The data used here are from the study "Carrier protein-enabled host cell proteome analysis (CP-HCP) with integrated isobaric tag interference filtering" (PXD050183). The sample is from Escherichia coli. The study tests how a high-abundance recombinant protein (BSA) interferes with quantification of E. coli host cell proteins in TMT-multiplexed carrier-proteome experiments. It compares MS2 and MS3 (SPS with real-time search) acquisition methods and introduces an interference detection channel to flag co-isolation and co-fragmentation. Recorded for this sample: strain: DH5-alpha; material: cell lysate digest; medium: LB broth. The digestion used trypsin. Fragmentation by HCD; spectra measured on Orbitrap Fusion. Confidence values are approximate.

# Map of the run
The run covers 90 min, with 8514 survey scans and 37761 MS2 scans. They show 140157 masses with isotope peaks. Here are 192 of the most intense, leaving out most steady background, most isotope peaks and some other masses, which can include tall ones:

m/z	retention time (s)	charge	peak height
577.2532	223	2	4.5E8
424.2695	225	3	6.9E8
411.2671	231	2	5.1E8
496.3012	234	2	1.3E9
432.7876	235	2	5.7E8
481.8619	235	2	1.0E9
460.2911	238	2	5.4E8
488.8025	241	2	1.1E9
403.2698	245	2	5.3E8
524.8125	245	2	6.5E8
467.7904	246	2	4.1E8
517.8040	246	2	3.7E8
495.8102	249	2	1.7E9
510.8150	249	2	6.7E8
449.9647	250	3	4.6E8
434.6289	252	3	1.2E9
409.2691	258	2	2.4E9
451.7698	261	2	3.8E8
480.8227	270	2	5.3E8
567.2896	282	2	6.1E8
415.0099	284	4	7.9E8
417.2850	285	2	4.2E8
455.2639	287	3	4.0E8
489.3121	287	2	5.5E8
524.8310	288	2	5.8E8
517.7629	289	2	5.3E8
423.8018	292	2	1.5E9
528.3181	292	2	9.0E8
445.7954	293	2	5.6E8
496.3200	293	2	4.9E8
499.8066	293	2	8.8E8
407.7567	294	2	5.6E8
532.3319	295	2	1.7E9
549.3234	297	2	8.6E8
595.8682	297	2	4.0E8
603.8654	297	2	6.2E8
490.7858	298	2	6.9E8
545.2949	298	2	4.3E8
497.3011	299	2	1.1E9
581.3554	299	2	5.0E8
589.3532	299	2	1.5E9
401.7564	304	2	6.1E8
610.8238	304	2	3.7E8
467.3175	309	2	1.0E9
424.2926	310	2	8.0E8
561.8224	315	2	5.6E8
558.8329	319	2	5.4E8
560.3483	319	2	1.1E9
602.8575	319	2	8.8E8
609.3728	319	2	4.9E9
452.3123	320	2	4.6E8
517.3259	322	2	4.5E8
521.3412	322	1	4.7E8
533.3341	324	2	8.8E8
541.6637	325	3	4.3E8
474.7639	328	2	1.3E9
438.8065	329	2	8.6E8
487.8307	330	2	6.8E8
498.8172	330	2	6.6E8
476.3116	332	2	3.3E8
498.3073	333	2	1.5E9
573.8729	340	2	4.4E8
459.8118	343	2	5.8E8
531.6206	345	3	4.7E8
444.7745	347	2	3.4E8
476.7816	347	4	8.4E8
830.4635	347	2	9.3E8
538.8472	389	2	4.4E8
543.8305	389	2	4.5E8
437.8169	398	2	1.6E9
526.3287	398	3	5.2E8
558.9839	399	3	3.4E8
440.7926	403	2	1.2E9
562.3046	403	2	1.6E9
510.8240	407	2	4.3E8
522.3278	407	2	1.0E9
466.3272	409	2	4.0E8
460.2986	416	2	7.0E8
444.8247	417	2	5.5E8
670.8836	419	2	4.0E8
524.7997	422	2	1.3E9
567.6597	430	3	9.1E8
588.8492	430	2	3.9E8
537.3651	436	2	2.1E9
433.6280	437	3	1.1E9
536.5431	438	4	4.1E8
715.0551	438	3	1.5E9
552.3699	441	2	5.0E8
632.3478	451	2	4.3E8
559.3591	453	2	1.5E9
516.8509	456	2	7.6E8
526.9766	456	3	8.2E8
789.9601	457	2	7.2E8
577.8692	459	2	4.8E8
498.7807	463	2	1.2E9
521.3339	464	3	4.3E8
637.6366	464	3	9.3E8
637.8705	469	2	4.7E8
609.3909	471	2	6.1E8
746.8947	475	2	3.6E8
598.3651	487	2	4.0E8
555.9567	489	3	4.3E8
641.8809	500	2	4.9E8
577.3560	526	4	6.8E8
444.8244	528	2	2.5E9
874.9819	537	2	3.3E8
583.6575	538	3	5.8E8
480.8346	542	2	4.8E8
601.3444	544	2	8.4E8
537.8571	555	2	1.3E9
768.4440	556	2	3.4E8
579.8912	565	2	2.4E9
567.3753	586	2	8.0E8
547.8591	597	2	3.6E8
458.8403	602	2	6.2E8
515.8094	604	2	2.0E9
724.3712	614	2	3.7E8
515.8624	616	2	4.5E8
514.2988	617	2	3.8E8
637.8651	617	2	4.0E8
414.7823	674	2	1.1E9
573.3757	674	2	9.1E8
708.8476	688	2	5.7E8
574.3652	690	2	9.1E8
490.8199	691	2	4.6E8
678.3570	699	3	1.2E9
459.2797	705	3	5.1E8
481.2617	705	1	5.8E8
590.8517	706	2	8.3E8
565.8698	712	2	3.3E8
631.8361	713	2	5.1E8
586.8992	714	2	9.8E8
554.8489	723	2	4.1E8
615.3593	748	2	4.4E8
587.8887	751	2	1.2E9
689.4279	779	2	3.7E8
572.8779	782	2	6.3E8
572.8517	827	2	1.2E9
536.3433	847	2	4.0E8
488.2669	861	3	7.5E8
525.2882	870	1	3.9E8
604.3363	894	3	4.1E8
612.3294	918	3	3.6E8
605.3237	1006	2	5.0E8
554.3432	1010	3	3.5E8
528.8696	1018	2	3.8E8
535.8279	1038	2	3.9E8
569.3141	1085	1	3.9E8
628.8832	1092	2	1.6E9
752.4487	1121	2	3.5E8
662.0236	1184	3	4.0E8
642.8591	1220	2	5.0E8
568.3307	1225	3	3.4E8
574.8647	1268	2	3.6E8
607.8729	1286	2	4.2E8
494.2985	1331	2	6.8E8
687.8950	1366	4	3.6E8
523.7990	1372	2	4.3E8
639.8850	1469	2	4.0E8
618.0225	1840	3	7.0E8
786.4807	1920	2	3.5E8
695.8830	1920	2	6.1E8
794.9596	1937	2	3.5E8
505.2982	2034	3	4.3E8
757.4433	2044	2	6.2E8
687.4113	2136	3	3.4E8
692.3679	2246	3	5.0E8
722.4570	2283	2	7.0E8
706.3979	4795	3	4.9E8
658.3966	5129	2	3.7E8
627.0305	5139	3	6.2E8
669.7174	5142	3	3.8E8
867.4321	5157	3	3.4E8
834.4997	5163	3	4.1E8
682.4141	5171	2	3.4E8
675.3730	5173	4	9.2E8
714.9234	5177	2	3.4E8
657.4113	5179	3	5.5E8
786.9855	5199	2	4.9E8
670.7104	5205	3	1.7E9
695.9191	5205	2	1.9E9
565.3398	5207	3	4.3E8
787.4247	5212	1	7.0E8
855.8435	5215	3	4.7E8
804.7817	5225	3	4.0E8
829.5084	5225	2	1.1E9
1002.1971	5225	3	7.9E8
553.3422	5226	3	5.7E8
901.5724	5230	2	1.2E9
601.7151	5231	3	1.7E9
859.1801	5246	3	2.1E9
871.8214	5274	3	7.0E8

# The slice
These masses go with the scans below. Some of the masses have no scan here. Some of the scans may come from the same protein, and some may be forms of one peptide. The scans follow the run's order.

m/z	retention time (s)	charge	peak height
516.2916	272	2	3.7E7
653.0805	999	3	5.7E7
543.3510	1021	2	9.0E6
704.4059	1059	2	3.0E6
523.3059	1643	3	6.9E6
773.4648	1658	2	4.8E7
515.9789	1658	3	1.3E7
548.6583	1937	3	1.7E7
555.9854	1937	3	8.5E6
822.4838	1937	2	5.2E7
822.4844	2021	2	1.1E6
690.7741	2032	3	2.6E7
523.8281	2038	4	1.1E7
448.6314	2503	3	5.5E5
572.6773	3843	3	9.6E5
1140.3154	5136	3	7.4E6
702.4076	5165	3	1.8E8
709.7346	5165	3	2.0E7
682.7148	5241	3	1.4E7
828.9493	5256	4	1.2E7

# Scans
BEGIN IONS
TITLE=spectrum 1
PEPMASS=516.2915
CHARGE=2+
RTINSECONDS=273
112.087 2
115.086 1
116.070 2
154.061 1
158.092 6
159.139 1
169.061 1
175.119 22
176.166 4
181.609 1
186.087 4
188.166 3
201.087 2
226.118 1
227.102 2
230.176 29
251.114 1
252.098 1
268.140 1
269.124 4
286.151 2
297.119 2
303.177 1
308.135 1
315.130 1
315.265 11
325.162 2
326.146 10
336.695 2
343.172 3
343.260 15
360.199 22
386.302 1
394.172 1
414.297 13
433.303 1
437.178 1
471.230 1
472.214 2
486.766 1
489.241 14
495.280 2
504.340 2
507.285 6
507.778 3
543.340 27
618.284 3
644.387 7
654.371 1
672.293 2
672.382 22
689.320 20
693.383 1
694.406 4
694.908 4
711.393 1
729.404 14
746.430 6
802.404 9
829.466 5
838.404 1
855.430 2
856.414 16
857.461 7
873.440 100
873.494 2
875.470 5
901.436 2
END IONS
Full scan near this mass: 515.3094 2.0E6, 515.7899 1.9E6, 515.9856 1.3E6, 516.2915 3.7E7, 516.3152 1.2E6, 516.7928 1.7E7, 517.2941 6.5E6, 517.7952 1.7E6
Annotated peaks: imm. R-17 at 112.087, y1-17 at 158.092, y1 at 175.119, int. GQ at 186.087, int. AE at 201.087, y2-17 at 286.151, int. EGQ-18 at 297.119, y2 at 303.177, int. EGQ at 315.130, a1 at 315.265, y3-17 at 343.172, b1 at 343.260, y3 at 360.199, a2 at 386.302, b2 at 414.297, y4-18 at 471.230, y4-17 at 472.214, y4 at 489.241, p-18^2 at 507.285, p-17^2 at 507.778, b3 at 543.340, y5 at 618.284, a4 at 644.387, b4-18 at 654.371, y6-17 at 672.293, b4 at 672.382, y6 at 689.320, b5-18 at 711.393, b5 at 729.404, a6 at 829.466, b6 at 857.461
Sequences that fit:
1. [TMT6plex]-IAEEGQR, confident
Source protein: PTS system glucose-specific EIIA component (crr, P69783)

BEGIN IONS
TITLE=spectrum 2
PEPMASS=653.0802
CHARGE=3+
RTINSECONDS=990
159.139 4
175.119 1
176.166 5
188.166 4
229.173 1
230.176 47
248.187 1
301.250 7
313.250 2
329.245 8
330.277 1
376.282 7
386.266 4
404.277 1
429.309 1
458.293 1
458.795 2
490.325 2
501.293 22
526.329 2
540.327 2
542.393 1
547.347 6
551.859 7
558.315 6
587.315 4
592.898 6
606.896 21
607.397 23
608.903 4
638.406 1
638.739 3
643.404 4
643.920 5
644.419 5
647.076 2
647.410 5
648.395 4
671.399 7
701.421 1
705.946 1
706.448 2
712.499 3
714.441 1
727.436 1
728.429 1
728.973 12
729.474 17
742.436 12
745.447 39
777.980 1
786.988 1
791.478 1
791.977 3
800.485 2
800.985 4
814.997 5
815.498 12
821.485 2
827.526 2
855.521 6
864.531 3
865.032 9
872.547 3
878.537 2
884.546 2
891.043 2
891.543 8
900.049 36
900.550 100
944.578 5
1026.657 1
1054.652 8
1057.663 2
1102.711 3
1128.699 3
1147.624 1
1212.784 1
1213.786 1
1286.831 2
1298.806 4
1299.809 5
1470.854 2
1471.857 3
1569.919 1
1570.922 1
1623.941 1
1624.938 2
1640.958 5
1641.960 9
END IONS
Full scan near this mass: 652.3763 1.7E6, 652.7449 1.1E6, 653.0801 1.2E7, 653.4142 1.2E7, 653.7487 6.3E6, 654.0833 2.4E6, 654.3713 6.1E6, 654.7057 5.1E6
Annotated peaks: a1 at 301.250, b1 at 329.245, y1 at 376.282, b2 at 386.266, y2 at 490.325, b3 at 501.293, int. AIK[TMT6plex] at 542.393, y3 at 547.347, y6^2 at 551.859, b4 at 558.315, b8^2 at 606.896, b8^2 isotope at 607.397, a5 at 643.404, y8^2 at 643.920, y8^2 isotope at 644.419, p-18^3 at 647.076, p-17^3 at 647.410, y4 at 648.395, b5 at 671.399, b10^2 at 705.946, b10^2 isotope at 706.448, a6 at 714.441, y5-18 at 727.436, y5-17 at 728.429, y10^2 at 728.973, y10^2 isotope at 729.474, b6 at 742.436, y5 at 745.447, y11-17^2 at 777.980, b12^2 at 791.478, y12^2 at 814.997, a7 at 827.526, b7 at 855.521, y6 at 1102.711, b8 at 1212.784, b8 isotope at 1213.786, y8 at 1286.831
Sequences that fit:
1. [TMT6plex]-VGDGIAIK[TMT6plex]PTGNK[TMT6plex], confident
Source protein: PTS system glucose-specific EIIA component (crr, P69783)

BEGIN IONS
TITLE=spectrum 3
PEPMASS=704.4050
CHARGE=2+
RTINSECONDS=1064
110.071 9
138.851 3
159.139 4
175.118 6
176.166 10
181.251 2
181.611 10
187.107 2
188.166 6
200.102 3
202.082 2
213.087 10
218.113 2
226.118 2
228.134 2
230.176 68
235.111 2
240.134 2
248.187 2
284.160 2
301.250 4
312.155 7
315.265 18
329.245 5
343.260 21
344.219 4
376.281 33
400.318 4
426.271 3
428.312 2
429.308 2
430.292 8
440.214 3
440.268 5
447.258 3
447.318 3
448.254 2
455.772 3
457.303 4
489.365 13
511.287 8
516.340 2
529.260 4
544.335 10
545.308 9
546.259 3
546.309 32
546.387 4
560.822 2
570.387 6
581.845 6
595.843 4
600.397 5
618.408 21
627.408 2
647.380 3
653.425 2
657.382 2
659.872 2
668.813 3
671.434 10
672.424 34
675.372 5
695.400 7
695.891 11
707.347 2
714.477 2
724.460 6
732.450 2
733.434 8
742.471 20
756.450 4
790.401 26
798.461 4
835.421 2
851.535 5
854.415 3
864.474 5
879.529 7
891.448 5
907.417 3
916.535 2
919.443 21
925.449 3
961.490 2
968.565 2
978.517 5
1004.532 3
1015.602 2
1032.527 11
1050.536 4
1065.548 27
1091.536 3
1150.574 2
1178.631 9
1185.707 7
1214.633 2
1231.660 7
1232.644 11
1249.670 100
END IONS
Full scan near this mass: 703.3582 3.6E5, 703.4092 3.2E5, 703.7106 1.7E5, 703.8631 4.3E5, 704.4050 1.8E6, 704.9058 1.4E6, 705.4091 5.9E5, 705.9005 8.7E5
Annotated peaks: a1 at 315.265, b1 at 343.260, y1 at 376.281, b2 at 430.292, y2 at 489.365, a3 at 516.340, b3 at 544.335, y3-18 at 600.397, y3 at 618.408, a4 at 647.380, b4 at 675.372, p-18^2 at 695.400, p-17^2 at 695.891, y4 at 733.434, b5 at 790.401, y5 at 864.474, a6 at 891.448, b6 at 919.443, y6-17 at 961.490, y6 at 978.517, a7 at 1004.532, b7 at 1032.527, y7 at 1065.548
Sequences that fit:
1. [TMT6plex]-ISNMDEIK[TMT6plex], confident
Source protein: PTS system glucose-specific EIIA component (crr, P69783)

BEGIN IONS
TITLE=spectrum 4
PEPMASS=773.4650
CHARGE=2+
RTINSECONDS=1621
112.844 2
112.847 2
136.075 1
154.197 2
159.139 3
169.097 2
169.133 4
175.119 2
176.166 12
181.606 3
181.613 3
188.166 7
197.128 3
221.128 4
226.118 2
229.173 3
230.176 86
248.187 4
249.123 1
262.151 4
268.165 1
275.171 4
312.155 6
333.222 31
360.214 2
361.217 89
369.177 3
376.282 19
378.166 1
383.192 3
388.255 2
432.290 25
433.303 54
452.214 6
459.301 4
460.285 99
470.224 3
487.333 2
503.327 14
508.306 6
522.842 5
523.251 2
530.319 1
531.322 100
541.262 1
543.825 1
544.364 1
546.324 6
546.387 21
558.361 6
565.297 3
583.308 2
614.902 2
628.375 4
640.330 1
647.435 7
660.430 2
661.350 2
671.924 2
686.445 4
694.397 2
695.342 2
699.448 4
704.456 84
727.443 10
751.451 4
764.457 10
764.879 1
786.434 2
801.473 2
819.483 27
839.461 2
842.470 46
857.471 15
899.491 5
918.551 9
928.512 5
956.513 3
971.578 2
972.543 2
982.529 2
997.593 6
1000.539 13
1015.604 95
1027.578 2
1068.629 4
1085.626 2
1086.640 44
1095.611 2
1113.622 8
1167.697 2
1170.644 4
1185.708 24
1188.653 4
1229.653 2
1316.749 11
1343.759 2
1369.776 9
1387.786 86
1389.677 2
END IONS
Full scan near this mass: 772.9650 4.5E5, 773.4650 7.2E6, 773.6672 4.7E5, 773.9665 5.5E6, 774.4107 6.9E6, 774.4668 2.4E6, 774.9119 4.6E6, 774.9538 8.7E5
Annotated peaks: int. AP at 169.097, int. PV-28 at 169.133, int. PV at 197.128, int. VAP at 268.165, int. PVD at 312.155, a1 at 333.222, b1 at 361.217, int. PVDG at 369.177, y1 at 376.282, int. APVD at 383.192, a2 at 432.290, y2 at 433.303, b2 at 460.285, int. PVDGT at 470.224, a3 at 503.327, y8^2 at 508.306, b3 at 531.322, y9^2 at 543.825, y3 at 546.387, int. PVDGTI at 583.308, b4 at 628.375, y4 at 647.435, y5-18 at 686.445, a5 at 699.448, y5 at 704.456, b5 at 727.443, p-18^2 at 764.457, y6-18 at 801.473, y6 at 819.483, b6 at 842.470, b7 at 899.491, y7 at 918.551, a8 at 972.543, b8-18 at 982.529, y8-18 at 997.593, b8 at 1000.539, y8 at 1015.604, y9-18 at 1068.629, a9 at 1085.626, y9 at 1086.640, b9-18 at 1095.611, b9 at 1113.622, y10-18 at 1167.697, b10 at 1170.644, y10 at 1185.708
Sequences that fit:
1. [TMT6plex]-MVAPVDGTIGK[TMT6plex], confident
Source protein: PTS system glucose-specific EIIA component (crr, P69783)

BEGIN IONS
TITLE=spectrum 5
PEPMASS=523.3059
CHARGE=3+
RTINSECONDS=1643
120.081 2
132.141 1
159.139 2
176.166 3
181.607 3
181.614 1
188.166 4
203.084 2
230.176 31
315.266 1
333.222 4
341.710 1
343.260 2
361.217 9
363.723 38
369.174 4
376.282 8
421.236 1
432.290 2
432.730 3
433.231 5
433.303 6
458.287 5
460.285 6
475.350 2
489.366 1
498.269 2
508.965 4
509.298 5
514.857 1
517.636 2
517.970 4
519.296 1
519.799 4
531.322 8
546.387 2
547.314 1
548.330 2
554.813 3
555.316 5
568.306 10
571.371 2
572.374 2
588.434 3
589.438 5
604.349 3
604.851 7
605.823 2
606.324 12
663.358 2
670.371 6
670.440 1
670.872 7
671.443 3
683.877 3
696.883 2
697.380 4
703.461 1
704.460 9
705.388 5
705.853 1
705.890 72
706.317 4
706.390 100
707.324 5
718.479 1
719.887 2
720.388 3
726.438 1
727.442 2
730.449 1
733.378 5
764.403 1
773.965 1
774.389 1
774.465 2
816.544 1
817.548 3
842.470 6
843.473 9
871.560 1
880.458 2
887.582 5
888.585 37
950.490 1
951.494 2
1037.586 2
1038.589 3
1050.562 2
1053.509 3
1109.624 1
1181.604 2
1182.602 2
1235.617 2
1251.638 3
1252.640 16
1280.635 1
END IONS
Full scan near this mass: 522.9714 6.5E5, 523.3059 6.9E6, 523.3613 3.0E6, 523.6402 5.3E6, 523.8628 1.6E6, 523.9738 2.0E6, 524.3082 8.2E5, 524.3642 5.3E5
Annotated peaks: none
Sequences that fit: no peptide assigned

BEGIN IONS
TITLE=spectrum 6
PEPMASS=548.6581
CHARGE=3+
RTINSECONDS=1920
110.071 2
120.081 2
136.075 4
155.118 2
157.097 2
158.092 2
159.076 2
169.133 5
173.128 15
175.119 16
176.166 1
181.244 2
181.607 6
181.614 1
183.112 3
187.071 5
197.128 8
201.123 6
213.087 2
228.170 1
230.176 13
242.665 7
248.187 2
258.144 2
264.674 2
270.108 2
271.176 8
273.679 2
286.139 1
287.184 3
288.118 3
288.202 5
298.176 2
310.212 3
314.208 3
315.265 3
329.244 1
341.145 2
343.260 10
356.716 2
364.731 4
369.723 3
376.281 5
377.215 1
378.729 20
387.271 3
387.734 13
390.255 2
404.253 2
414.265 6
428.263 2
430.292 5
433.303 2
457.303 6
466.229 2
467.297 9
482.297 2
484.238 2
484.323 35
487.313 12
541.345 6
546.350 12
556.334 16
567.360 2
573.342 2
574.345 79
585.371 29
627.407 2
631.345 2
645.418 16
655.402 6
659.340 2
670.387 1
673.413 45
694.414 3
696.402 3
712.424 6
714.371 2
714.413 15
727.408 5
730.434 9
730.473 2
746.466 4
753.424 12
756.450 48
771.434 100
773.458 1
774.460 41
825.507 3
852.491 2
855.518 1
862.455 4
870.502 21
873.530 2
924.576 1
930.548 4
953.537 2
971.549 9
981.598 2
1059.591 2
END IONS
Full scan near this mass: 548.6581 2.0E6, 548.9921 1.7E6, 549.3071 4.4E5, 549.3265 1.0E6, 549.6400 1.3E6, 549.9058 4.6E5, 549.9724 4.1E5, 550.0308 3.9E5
Annotated peaks: int. VG at 157.097, y1-17 at 158.092, int. GE-28 at 159.076, int. PV-28 at 169.133, int. VT-28 at 173.128, y1 at 175.119, int. VT-18 at 183.112, int. GE at 187.071, int. PV at 197.128, int. VT at 201.123, y4^2 at 242.665, int. TVG at 258.144, int. GET-18 at 270.108, y2-17 at 271.176, int. VGE at 286.139, int. GET at 288.118, y2 at 288.202, int. TPV at 298.176, int. PVI at 310.212, y7-18^2 at 377.215, y3 at 387.271, y4-17 at 467.297, y4 at 484.323, y5-18 at 567.360, b4 at 574.345, y5 at 585.371, b5-18 at 655.402, b5 at 673.413, y6-18 at 696.402, y6 at 714.413, y7-18 at 753.424, b6-18 at 756.450, y7 at 771.434, b6 at 774.460, y8-18 at 852.491, b7-18 at 855.518, y8 at 870.502, b7 at 873.530, b8 at 930.548, y9-18 at 953.537, y9 at 971.549, b9 at 1059.591
Sequences that fit:
1. [TMT6plex]-LSGSVTVGETPVIR, confident
Source protein: PTS system glucose-specific EIIA component (crr, P69783)

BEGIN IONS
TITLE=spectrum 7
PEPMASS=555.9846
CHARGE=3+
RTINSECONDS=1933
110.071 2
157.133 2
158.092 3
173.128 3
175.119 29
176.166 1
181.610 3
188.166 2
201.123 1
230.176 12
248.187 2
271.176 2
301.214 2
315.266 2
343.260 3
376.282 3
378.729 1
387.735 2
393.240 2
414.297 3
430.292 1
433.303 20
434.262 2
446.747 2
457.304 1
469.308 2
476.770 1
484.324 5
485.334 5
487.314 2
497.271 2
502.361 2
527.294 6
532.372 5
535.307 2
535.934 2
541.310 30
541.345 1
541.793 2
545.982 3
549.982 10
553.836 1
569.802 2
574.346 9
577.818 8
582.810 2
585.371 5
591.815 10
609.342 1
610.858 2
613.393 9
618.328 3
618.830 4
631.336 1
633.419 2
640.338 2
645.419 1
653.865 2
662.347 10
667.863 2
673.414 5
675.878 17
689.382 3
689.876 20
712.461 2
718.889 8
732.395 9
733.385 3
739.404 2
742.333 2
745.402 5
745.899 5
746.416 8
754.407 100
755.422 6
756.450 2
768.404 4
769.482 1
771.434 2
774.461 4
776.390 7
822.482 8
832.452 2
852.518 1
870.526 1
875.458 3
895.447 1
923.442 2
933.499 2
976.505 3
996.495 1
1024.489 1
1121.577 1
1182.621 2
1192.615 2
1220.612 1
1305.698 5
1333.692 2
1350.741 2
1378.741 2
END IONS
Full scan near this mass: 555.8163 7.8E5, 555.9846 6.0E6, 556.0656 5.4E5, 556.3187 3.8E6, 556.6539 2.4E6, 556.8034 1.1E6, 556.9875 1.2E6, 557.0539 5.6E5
Compared with scan 6, the neutral mass is about 21.98 Da heavier. The peaks in common include scan 6's b4, b5, b6, y1, y4 and y5.
Annotated peaks: y1-17 at 158.092, y1 at 175.119, y2-17 at 271.176, a1 at 315.266, b1 at 343.260, b2 at 430.292, y8^2 at 446.747, y4 at 484.324, b3 at 487.314, y9^2 at 497.271, p-18^3 at 549.982, b4 at 574.346, y5 at 585.371, y12^2 at 618.830, y13^2 at 662.347, b5 at 673.414, b6-18 at 756.450, b6 at 774.461, y7-17 at 776.390, y8-17 at 875.458, y9-17 at 976.505, b10 at 1182.621, y13-18 at 1305.698, a12 at 1350.741, b12 at 1378.741
Sequences that fit:
1. [TMT6plex]-LSGSVTVGETPVIR, carrying a sodium ion in place of a proton (+21.982 Da) at an undetermined site, probable
Source protein: PTS system glucose-specific EIIA component (crr, P69783)

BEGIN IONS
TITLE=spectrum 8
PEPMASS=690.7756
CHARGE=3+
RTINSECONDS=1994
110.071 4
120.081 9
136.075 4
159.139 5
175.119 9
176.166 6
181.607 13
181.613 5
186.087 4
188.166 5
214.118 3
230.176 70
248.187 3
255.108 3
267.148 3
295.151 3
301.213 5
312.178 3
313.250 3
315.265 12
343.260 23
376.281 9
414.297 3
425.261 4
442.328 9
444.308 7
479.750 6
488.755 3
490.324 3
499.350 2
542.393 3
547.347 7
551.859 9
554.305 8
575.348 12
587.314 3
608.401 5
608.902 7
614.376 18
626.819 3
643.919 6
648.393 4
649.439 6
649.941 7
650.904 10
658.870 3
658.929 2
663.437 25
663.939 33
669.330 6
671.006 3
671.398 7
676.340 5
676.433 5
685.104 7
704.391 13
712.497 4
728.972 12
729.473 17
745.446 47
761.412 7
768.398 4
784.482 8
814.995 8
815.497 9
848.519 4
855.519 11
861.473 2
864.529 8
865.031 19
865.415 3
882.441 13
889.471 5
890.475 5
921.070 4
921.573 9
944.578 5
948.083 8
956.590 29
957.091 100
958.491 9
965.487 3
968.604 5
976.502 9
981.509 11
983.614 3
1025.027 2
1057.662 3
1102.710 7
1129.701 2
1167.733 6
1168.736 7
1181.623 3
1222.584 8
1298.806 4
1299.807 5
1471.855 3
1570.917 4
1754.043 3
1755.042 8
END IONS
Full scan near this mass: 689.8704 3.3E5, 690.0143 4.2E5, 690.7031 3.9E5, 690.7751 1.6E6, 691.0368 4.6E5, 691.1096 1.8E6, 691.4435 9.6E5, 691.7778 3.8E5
Against scan 2, the neutral mass is about 113.09 Da heavier. Recurring here: scan 2's y3, y4, y5, y6, y6^2, y8^2, y10^2 and y12^2. Moved by the same mass: that scan's b1 to 442.328 (b2 here), b2 to 499.350 (b3 here), b3 to 614.376 (b4 here), b4 to 671.398 (b5 here), b5 to 784.482 (b6 here).
Annotated peaks: a1 at 315.265, b1 at 343.260, y1 at 376.281, b2 at 442.328, y2 at 490.324, b3 at 499.350, int. AIK[TMT6plex] at 542.393, y3 at 547.347, y6^2 at 551.859, y7^2 at 608.401, y7^2 isotope at 608.902, b4 at 614.376, y8^2 at 643.919, y4 at 648.393, b9^2 at 663.437, b9^2 isotope at 663.939, b5 at 671.398, p-17^3 at 685.104, y10^2 at 728.972, y10^2 isotope at 729.473, y5 at 745.446, b6 at 784.482, y12^2 at 814.995, y12^2 isotope at 815.497, b7 at 855.519, y13^2 at 864.529, b8 at 968.604, y6 at 1102.710
Sequences that fit:
1. [TMT6plex]-IVGDGIAIK[TMT6plex]PTGNK[TMT6plex], confident
Source protein: PTS system glucose-specific EIIA component (crr, P69783)

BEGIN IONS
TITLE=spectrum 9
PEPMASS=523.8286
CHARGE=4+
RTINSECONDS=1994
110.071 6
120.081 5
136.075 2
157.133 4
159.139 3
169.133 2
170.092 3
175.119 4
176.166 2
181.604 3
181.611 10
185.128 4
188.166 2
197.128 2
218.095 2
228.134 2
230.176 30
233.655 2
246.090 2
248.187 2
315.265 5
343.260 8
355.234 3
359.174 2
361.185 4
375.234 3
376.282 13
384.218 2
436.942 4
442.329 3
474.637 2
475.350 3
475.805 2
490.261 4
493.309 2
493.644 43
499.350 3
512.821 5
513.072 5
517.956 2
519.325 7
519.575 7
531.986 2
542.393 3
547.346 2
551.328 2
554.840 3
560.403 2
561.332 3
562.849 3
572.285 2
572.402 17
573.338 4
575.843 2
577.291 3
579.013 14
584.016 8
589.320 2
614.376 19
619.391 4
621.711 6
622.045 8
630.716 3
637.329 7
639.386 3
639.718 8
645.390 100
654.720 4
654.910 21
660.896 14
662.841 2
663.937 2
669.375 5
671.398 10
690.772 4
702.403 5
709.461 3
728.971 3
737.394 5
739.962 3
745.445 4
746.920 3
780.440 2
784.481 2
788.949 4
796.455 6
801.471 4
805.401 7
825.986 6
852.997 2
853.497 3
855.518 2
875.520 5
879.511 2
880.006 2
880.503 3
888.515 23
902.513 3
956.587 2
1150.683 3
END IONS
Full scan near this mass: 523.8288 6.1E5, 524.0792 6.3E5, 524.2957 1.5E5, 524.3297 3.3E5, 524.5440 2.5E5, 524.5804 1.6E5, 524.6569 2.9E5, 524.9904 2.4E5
Annotated peaks: none
Sequences that fit: no reliable match

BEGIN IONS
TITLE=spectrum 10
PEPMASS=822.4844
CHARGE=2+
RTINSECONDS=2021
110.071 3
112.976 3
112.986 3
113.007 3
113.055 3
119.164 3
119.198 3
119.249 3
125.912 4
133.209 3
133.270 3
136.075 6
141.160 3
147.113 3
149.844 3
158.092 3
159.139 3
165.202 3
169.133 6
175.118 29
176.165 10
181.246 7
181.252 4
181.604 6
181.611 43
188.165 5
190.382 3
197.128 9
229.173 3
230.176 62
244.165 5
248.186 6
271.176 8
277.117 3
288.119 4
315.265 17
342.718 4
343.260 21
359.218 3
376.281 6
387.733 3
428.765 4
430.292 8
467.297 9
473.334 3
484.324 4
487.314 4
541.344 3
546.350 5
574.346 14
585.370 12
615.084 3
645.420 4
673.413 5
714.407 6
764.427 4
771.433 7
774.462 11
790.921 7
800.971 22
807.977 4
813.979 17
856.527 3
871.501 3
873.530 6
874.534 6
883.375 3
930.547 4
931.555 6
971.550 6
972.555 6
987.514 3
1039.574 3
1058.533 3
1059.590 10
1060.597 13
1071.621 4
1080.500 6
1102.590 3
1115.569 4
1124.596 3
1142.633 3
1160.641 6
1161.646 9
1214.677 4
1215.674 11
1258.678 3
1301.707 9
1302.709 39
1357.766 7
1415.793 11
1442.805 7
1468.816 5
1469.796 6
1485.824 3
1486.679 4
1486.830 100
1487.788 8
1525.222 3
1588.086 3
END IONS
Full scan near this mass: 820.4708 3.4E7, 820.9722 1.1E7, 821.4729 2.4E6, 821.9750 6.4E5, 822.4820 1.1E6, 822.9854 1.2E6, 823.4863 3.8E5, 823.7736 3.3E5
Same neutral mass as scan 6, in a different charge state, but 2 min later. The peaks in common include that scan's b8, b9, y1, y4, y5, y6, y7 and y9.
Annotated peaks: y1-17 at 158.092, y1 at 175.118, y2-17 at 271.176, int. GET at 288.119, a1 at 315.265, b1 at 343.260, b2 at 430.292, y4-17 at 467.297, y4 at 484.324, b3 at 487.314, b4 at 574.346, y5 at 585.370, b5 at 673.413, y6 at 714.407, y7 at 771.433, b6 at 774.462, p-17^2 at 813.979, b7 at 873.530, b7 isotope at 874.534, b8 at 930.547, y9 at 971.550, y9 isotope at 972.555, b9 at 1059.590, b9 isotope at 1060.597, b10-18 at 1142.633, b10 at 1160.641, y12 at 1214.677, y13 at 1301.707
Sequences that fit:
1. [TMT6plex]-LSGSVTVGETPVIR, confident
Source protein: PTS system glucose-specific EIIA component (crr, P69783)

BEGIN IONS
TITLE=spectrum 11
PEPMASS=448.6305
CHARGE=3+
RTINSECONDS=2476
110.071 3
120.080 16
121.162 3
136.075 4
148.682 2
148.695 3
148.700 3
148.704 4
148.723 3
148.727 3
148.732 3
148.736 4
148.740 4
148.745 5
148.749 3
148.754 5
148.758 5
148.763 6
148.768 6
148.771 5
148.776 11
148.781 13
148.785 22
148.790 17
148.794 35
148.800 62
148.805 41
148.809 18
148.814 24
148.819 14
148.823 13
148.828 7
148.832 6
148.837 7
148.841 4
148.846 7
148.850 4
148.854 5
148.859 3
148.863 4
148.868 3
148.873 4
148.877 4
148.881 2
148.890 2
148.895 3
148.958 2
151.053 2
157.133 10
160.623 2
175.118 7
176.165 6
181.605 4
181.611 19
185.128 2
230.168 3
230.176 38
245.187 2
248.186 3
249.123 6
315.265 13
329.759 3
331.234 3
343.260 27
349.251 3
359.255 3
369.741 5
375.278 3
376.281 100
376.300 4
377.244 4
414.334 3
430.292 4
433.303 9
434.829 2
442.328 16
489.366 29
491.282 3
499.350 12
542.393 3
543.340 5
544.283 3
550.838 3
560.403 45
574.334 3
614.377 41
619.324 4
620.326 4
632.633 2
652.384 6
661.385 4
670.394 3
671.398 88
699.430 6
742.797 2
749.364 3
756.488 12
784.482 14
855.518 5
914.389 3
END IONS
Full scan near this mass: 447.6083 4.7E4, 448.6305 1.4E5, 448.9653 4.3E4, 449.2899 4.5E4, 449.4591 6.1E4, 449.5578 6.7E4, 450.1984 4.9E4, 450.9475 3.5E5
Compared with scan 8, the neutral mass is about 726.44 Da lighter. Shared peaks include scan 8's b1, b2, b3, b4, b5, b6, b7 and y1. Moved by the same mass, divided by the ion's charge: scan 8's y7^2 to 245.187 (y2^2 here).
Annotated peaks: y2^2 at 245.187, a1 at 315.265, b1 at 343.260, y1-17 at 359.255, y1 at 376.281, a2 at 414.334, b2 at 442.328, y2 at 489.366, b3 at 499.350, y3-18 at 542.393, y3 at 560.403, b4 at 614.377, b5 at 671.398, a6 at 756.488, b6 at 784.482, b7 at 855.518
Sequences that fit:
1. [TMT6plex]-IVGDGIAIK[TMT6plex], confident
Source protein: PTS system glucose-specific EIIA component (crr, P69783)

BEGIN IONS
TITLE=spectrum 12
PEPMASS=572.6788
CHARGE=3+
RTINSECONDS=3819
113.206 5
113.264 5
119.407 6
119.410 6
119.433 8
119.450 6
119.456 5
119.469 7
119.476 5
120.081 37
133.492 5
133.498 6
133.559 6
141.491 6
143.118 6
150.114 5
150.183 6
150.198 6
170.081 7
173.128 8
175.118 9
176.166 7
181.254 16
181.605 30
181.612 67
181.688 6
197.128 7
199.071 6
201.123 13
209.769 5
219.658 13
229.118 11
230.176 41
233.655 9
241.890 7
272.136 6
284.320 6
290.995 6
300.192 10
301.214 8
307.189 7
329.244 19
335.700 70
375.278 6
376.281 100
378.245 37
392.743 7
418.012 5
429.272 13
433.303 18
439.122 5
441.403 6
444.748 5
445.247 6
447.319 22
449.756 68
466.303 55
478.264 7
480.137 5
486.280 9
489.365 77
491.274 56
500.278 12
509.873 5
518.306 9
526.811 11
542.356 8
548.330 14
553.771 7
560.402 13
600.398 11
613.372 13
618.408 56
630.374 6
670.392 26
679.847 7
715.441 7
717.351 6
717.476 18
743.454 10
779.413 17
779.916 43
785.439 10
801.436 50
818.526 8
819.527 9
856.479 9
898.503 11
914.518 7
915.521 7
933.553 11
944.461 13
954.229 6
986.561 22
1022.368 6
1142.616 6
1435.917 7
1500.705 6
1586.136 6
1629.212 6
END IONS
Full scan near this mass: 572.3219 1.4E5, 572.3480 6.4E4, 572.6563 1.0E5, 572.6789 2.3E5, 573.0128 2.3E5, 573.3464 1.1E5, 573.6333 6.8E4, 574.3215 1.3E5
Annotated peaks: imm. F at 120.081, int. TV at 201.123, int. ID at 229.118, b2^2 at 233.655, b3^2 at 307.189, b1 at 329.244, b4^2 at 335.700, y1 at 376.281, b6^2 at 449.756, b2 at 466.303, y2 at 489.365, b7-18^2 at 491.274, b7^2 at 500.278, y3-18 at 600.398, b3 at 613.372, y3 at 618.408, b4 at 670.392, y4 at 717.476, y5 at 818.526, b6 at 898.503, y6 at 933.553
Sequences that fit:
1. [TMT6plex]-VHFGIDTVELK[TMT6plex], confident
Source protein: PTS system glucose-specific EIIA component (crr, P69783)

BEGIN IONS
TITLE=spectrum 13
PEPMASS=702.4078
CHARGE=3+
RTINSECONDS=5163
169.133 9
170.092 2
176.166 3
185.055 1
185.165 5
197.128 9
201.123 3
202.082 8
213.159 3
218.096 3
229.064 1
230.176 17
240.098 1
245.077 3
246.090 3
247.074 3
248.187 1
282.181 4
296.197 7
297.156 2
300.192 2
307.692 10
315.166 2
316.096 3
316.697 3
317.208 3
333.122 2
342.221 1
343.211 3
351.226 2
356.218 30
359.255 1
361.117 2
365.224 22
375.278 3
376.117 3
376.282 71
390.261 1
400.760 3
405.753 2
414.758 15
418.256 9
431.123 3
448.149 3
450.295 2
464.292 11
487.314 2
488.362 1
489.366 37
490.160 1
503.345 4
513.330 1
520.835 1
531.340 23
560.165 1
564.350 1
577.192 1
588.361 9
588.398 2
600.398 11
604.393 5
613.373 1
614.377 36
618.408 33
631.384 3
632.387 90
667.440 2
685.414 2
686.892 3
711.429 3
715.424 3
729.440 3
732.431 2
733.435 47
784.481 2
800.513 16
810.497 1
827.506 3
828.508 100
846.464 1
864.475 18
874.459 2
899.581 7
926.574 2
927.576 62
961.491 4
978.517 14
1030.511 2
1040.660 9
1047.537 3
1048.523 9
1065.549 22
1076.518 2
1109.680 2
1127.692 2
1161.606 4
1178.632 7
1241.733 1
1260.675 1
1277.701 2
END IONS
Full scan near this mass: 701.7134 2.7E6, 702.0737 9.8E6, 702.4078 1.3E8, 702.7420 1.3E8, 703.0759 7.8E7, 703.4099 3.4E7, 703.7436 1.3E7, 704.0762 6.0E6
Relative to scan 3, this peptide measures about 697.41 Da heavier. Recurring here: scan 3's y1, y2, y3, y4, y5, y6 and y7. Shifted by that mass: that scan's b1 to 1040.660 (b8 here), b2 to 1127.692 (b9 here), b3 to 1241.733 (b10 here).
Annotated peaks: int. PV-28 at 169.133, int. VI-28 at 185.165, int. PV at 197.128, int. IS at 201.123, int. SN at 202.082, int. VI at 213.159, int. NM-28 at 218.096, int. DE at 245.077, int. NM at 246.090, int. MD at 247.074, int. VIS-18 at 282.181, int. PVV at 296.197, int. ISN-18 at 297.156, int. VIS at 300.192, int. ISN at 315.166, b1 at 317.208, int. SNM at 333.122, y1-17 at 359.255, int. NMD at 361.117, int. MDE at 376.117, y1 at 376.282, a2 at 390.261, b2 at 418.256, int. SNMD at 448.149, y2 at 489.366, int. NMDE at 490.160, a3 at 503.345, b3-18 at 513.330, b3 at 531.340, y3-18 at 600.398, a4 at 604.393, b4-18 at 614.377, y3 at 618.408, b4 at 632.387, b5-18 at 711.429, y4-18 at 715.424, b5 at 729.440, y4 at 733.435, a6 at 800.513, b6-18 at 810.497, b6 at 828.508, y5-18 at 846.464, y5 at 864.475, a7 at 899.581, b7 at 927.576, y6-17 at 961.491, y6 at 978.517, b8 at 1040.660, y7-18 at 1047.537, y7-17 at 1048.523, y7 at 1065.549, b9-18 at 1109.680, b9 at 1127.692, y8-17 at 1161.606, y8 at 1178.632, b10 at 1241.733, y9-17 at 1260.675, y9 at 1277.701
Sequences that fit:
1. [TMT6plex]-STLTPVVISNMDEIK[TMT6plex], confident
Source protein: PTS system glucose-specific EIIA component (crr, P69783)

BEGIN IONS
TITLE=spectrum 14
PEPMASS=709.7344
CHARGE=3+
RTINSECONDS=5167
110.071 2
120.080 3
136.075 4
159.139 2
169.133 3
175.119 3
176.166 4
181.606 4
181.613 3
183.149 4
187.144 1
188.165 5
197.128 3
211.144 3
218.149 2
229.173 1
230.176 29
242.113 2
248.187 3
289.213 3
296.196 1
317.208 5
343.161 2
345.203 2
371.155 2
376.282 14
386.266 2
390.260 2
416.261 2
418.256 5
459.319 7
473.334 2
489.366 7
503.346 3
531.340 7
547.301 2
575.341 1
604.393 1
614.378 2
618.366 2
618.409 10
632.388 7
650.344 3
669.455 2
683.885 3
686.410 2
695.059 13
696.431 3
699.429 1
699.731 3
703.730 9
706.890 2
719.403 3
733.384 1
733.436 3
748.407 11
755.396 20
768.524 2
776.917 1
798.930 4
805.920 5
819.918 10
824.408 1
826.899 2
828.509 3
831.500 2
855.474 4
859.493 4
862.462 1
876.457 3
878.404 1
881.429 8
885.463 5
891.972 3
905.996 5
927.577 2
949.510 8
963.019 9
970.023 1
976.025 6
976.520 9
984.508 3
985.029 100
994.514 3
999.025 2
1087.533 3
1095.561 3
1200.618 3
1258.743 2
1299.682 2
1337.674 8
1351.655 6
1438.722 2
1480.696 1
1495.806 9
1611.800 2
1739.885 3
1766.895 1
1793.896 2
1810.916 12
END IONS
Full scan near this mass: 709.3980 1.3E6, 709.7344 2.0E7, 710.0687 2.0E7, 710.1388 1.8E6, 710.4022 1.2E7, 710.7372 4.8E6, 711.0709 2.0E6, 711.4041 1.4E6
Relative to scan 13, this peptide measures about 21.98 Da heavier. The peaks in common include scan 13's b2, b3, b4, b6, b7, y1, y2 and y3. Shifted by that mass: scan 13's y7 to 1087.533, y8 to 1200.618, y9 to 1299.682.
Annotated peaks: a1 at 289.213, int. PVV at 296.196, b1 at 317.208, y1 at 376.282, a2 at 390.260, b2 at 418.256, y2 at 489.366, a3 at 503.346, b3 at 531.340, a4 at 604.393, b4-18 at 614.378, y3 at 618.409, b4 at 632.388, y9^2 at 650.344, p-18^3 at 703.730, y11^2 at 748.407, y12^2 at 798.930, b6 at 828.509, y13^2 at 855.474, y14^2 at 905.996, b7 at 927.577, y7 at 1087.533, y8 at 1200.618, y9 at 1299.682, y11 at 1495.806
Sequences that fit:
1. [TMT6plex]-STLTPVVISNMDEIK[TMT6plex], carrying a sodium ion in place of a proton (+21.982 Da) at an undetermined site, probable
Source protein: PTS system glucose-specific EIIA component (crr, P69783)

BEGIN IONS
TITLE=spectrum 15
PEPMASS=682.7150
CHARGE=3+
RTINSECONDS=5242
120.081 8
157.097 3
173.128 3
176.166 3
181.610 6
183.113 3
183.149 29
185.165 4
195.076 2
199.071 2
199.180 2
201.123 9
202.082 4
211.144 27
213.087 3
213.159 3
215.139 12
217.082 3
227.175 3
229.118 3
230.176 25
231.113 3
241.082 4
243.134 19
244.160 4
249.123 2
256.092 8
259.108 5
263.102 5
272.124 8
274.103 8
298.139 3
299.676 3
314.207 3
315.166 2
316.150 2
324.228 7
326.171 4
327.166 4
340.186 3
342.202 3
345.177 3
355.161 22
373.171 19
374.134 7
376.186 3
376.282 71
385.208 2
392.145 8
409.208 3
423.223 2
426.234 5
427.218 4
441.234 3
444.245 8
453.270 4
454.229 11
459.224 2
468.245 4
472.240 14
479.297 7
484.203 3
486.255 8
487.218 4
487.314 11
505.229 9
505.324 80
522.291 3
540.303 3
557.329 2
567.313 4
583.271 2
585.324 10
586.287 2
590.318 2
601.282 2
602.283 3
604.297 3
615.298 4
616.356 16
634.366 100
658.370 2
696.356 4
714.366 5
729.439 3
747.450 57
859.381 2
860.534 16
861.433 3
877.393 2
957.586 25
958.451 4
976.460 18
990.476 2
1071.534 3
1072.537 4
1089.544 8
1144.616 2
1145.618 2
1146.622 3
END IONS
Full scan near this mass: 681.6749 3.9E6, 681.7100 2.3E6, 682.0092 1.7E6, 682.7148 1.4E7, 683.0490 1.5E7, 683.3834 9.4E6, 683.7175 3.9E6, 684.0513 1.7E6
Annotated peaks: imm. F at 120.081, b2 at 157.097, int. TV-28 at 173.128, int. TV-18 at 183.113, int. LP-28 at 183.149, int. VI-28 at 185.165, int. DT-18 at 199.071, int. LL-28 at 199.180, int. TV at 201.123, int. LP at 211.144, int. VI at 213.159, int. IE-28 at 215.139, int. DT at 217.082, int. LL at 227.175, int. DL at 229.118, int. IE at 243.134, y2-18^2 at 244.160, int. GDT-18 at 256.092, int. FD at 263.102, b3 at 272.124, int. GDT at 274.103, int. DTV-18 at 298.139, int. TVI at 314.207, int. DTV at 316.150, int. LPL at 324.228, int. DLP at 326.171, int. VIE at 342.202, a4 at 345.177, b4-18 at 355.161, b4 at 373.171, int. EFD-18 at 374.134, int. FDL at 376.186, int. EFD at 392.145, a5 at 444.245, int. PLLE at 453.270, b5-18 at 454.229, b5 at 472.240, y6^2 at 479.297, int. IEFD at 505.229, a6 at 557.329, b6-18 at 567.313, b6 at 585.324, y3-18 at 616.356, y3 at 634.366, y9-17^2 at 658.370, b7-18 at 696.356, b7 at 714.366, y4-18 at 729.439, y4 at 747.450, y5 at 860.534, b8 at 861.433, y6 at 957.586, b9-18 at 958.451, b9 at 976.460, b10-18 at 1071.534, b10-18 isotope at 1072.537, b10 at 1089.544
Sequences that fit:
1. VGDTVIEFDLPLLEEK[TMT6plex], confident
Source protein: PTS system glucose-specific EIIA component (crr, P69783)

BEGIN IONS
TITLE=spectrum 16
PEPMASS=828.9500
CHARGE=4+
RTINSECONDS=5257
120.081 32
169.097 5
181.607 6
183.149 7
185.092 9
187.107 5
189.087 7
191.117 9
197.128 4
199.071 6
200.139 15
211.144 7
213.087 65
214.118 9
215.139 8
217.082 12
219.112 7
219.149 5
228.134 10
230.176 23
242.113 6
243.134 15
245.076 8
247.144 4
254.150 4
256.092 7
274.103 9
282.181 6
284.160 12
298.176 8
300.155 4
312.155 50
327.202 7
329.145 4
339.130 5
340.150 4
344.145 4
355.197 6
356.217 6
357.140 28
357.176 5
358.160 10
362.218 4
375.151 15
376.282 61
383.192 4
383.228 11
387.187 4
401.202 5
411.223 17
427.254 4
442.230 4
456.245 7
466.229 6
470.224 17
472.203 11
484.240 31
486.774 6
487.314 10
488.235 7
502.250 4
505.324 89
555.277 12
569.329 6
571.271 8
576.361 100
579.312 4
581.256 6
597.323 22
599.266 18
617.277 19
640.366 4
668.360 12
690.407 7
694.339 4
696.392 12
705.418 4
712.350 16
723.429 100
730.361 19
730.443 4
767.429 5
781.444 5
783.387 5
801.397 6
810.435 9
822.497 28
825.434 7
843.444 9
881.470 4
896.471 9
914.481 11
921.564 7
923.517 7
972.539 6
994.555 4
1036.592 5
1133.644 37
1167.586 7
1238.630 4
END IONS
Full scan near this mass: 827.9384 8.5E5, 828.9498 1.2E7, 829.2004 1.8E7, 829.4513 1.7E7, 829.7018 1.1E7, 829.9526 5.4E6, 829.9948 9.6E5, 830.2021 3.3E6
Annotated peaks: imm. F at 120.081, int. AP at 169.097, int. PL-28 at 183.149, int. PD-28 at 185.092, a2 at 189.087, int. FA-28 at 191.117, int. VP at 197.128, b2-18 at 199.071, int. NI-28 at 200.139, int. PL at 211.144, int. PD at 213.087, int. VN at 214.118, int. TI at 215.139, b2 at 217.082, int. FA at 219.112, int. VF-28 at 219.149, int. NI at 228.134, int. IE at 243.134, int. ED at 245.076, int. VF at 247.144, b3-18 at 256.092, b3 at 274.103, int. IAP at 282.181, int. PLS at 298.176, int. GEI at 300.155, int. DVP at 312.155, int. IVN at 327.202, int. IED-18 at 340.150, int. EDV at 344.145, int. PLSG at 355.197, int. IEI at 356.217, b4-18 at 357.140, int. NIE at 357.176, int. IED at 358.160, y4^2 at 362.218, b4 at 375.151, y1 at 376.282, int. LSGE at 387.187, int. GTIE at 401.202, int. VPDV at 411.223, int. EIIA at 427.254, int. EIVN at 456.245, b5-18 at 470.224, int. NIED at 472.203, int. PLSGE at 484.240, y2-18 at 487.314, b5 at 488.235, y2 at 505.324, y3 at 576.361, int. PLSGEI at 597.323, b6-18 at 599.266, b6 at 617.277, y4-18 at 705.418, b7-18 at 712.350, y4 at 723.429, b7 at 730.361, y5 at 822.497, b8-18 at 825.434, b8 at 843.444, b9-18 at 896.471, b9 at 914.481, y6 at 921.564, y7 at 1036.592, y8 at 1133.644
Sequences that fit:
1. DTGTIEIIAPLSGEIVNIEDVPDVVFAEK[TMT6plex], confident
Source protein: PTS system glucose-specific EIIA component (crr, P69783)

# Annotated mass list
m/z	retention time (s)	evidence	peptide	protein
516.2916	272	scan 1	[TMT6plex]-IAEEGQR	crr
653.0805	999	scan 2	[TMT6plex]-VGDGIAIK[TMT6plex]PTGNK[TMT6plex]	crr
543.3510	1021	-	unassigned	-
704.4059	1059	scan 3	[TMT6plex]-ISNMDEIK[TMT6plex]	crr
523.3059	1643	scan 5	unassigned	-
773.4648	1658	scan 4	[TMT6plex]-MVAPVDGTIGK[TMT6plex]	crr
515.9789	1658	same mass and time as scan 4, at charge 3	[TMT6plex]-MVAPVDGTIGK[TMT6plex]	crr
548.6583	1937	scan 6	[TMT6plex]-LSGSVTVGETPVIR	crr
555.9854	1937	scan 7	[TMT6plex]-LSGSVTVGETPVIR + a sodium ion in place of a proton (+21.982 Da) (site open)	crr
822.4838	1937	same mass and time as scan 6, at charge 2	[TMT6plex]-LSGSVTVGETPVIR	crr
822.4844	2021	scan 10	[TMT6plex]-LSGSVTVGETPVIR	crr
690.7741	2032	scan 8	[TMT6plex]-IVGDGIAIK[TMT6plex]PTGNK[TMT6plex]	crr
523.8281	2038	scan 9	unassigned	-
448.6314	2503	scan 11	[TMT6plex]-IVGDGIAIK[TMT6plex]	crr
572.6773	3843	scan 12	[TMT6plex]-VHFGIDTVELK[TMT6plex]	crr
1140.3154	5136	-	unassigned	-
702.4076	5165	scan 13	[TMT6plex]-STLTPVVISNMDEIK[TMT6plex]	crr
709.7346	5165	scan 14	[TMT6plex]-STLTPVVISNMDEIK[TMT6plex] and a sodium ion in place of a proton (+21.982 Da), position not fixed by the fragments	crr
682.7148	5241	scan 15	VGDTVIEFDLPLLEEK[TMT6plex]	crr
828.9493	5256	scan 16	DTGTIEIIAPLSGEIVNIEDVPDVVFAEK[TMT6plex]	crr

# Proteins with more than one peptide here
- Scans 1, 2, 3, 4, 6, 7, 8, 10, 11, 12, 13, 14, 15 and 16: 11 peptides of PTS system glucose-specific EIIA component (crr, P69783). These scans cover residues 17-70, 90-100, 107-113, 116-131, 134-148 and 153-166 of its 169 residues.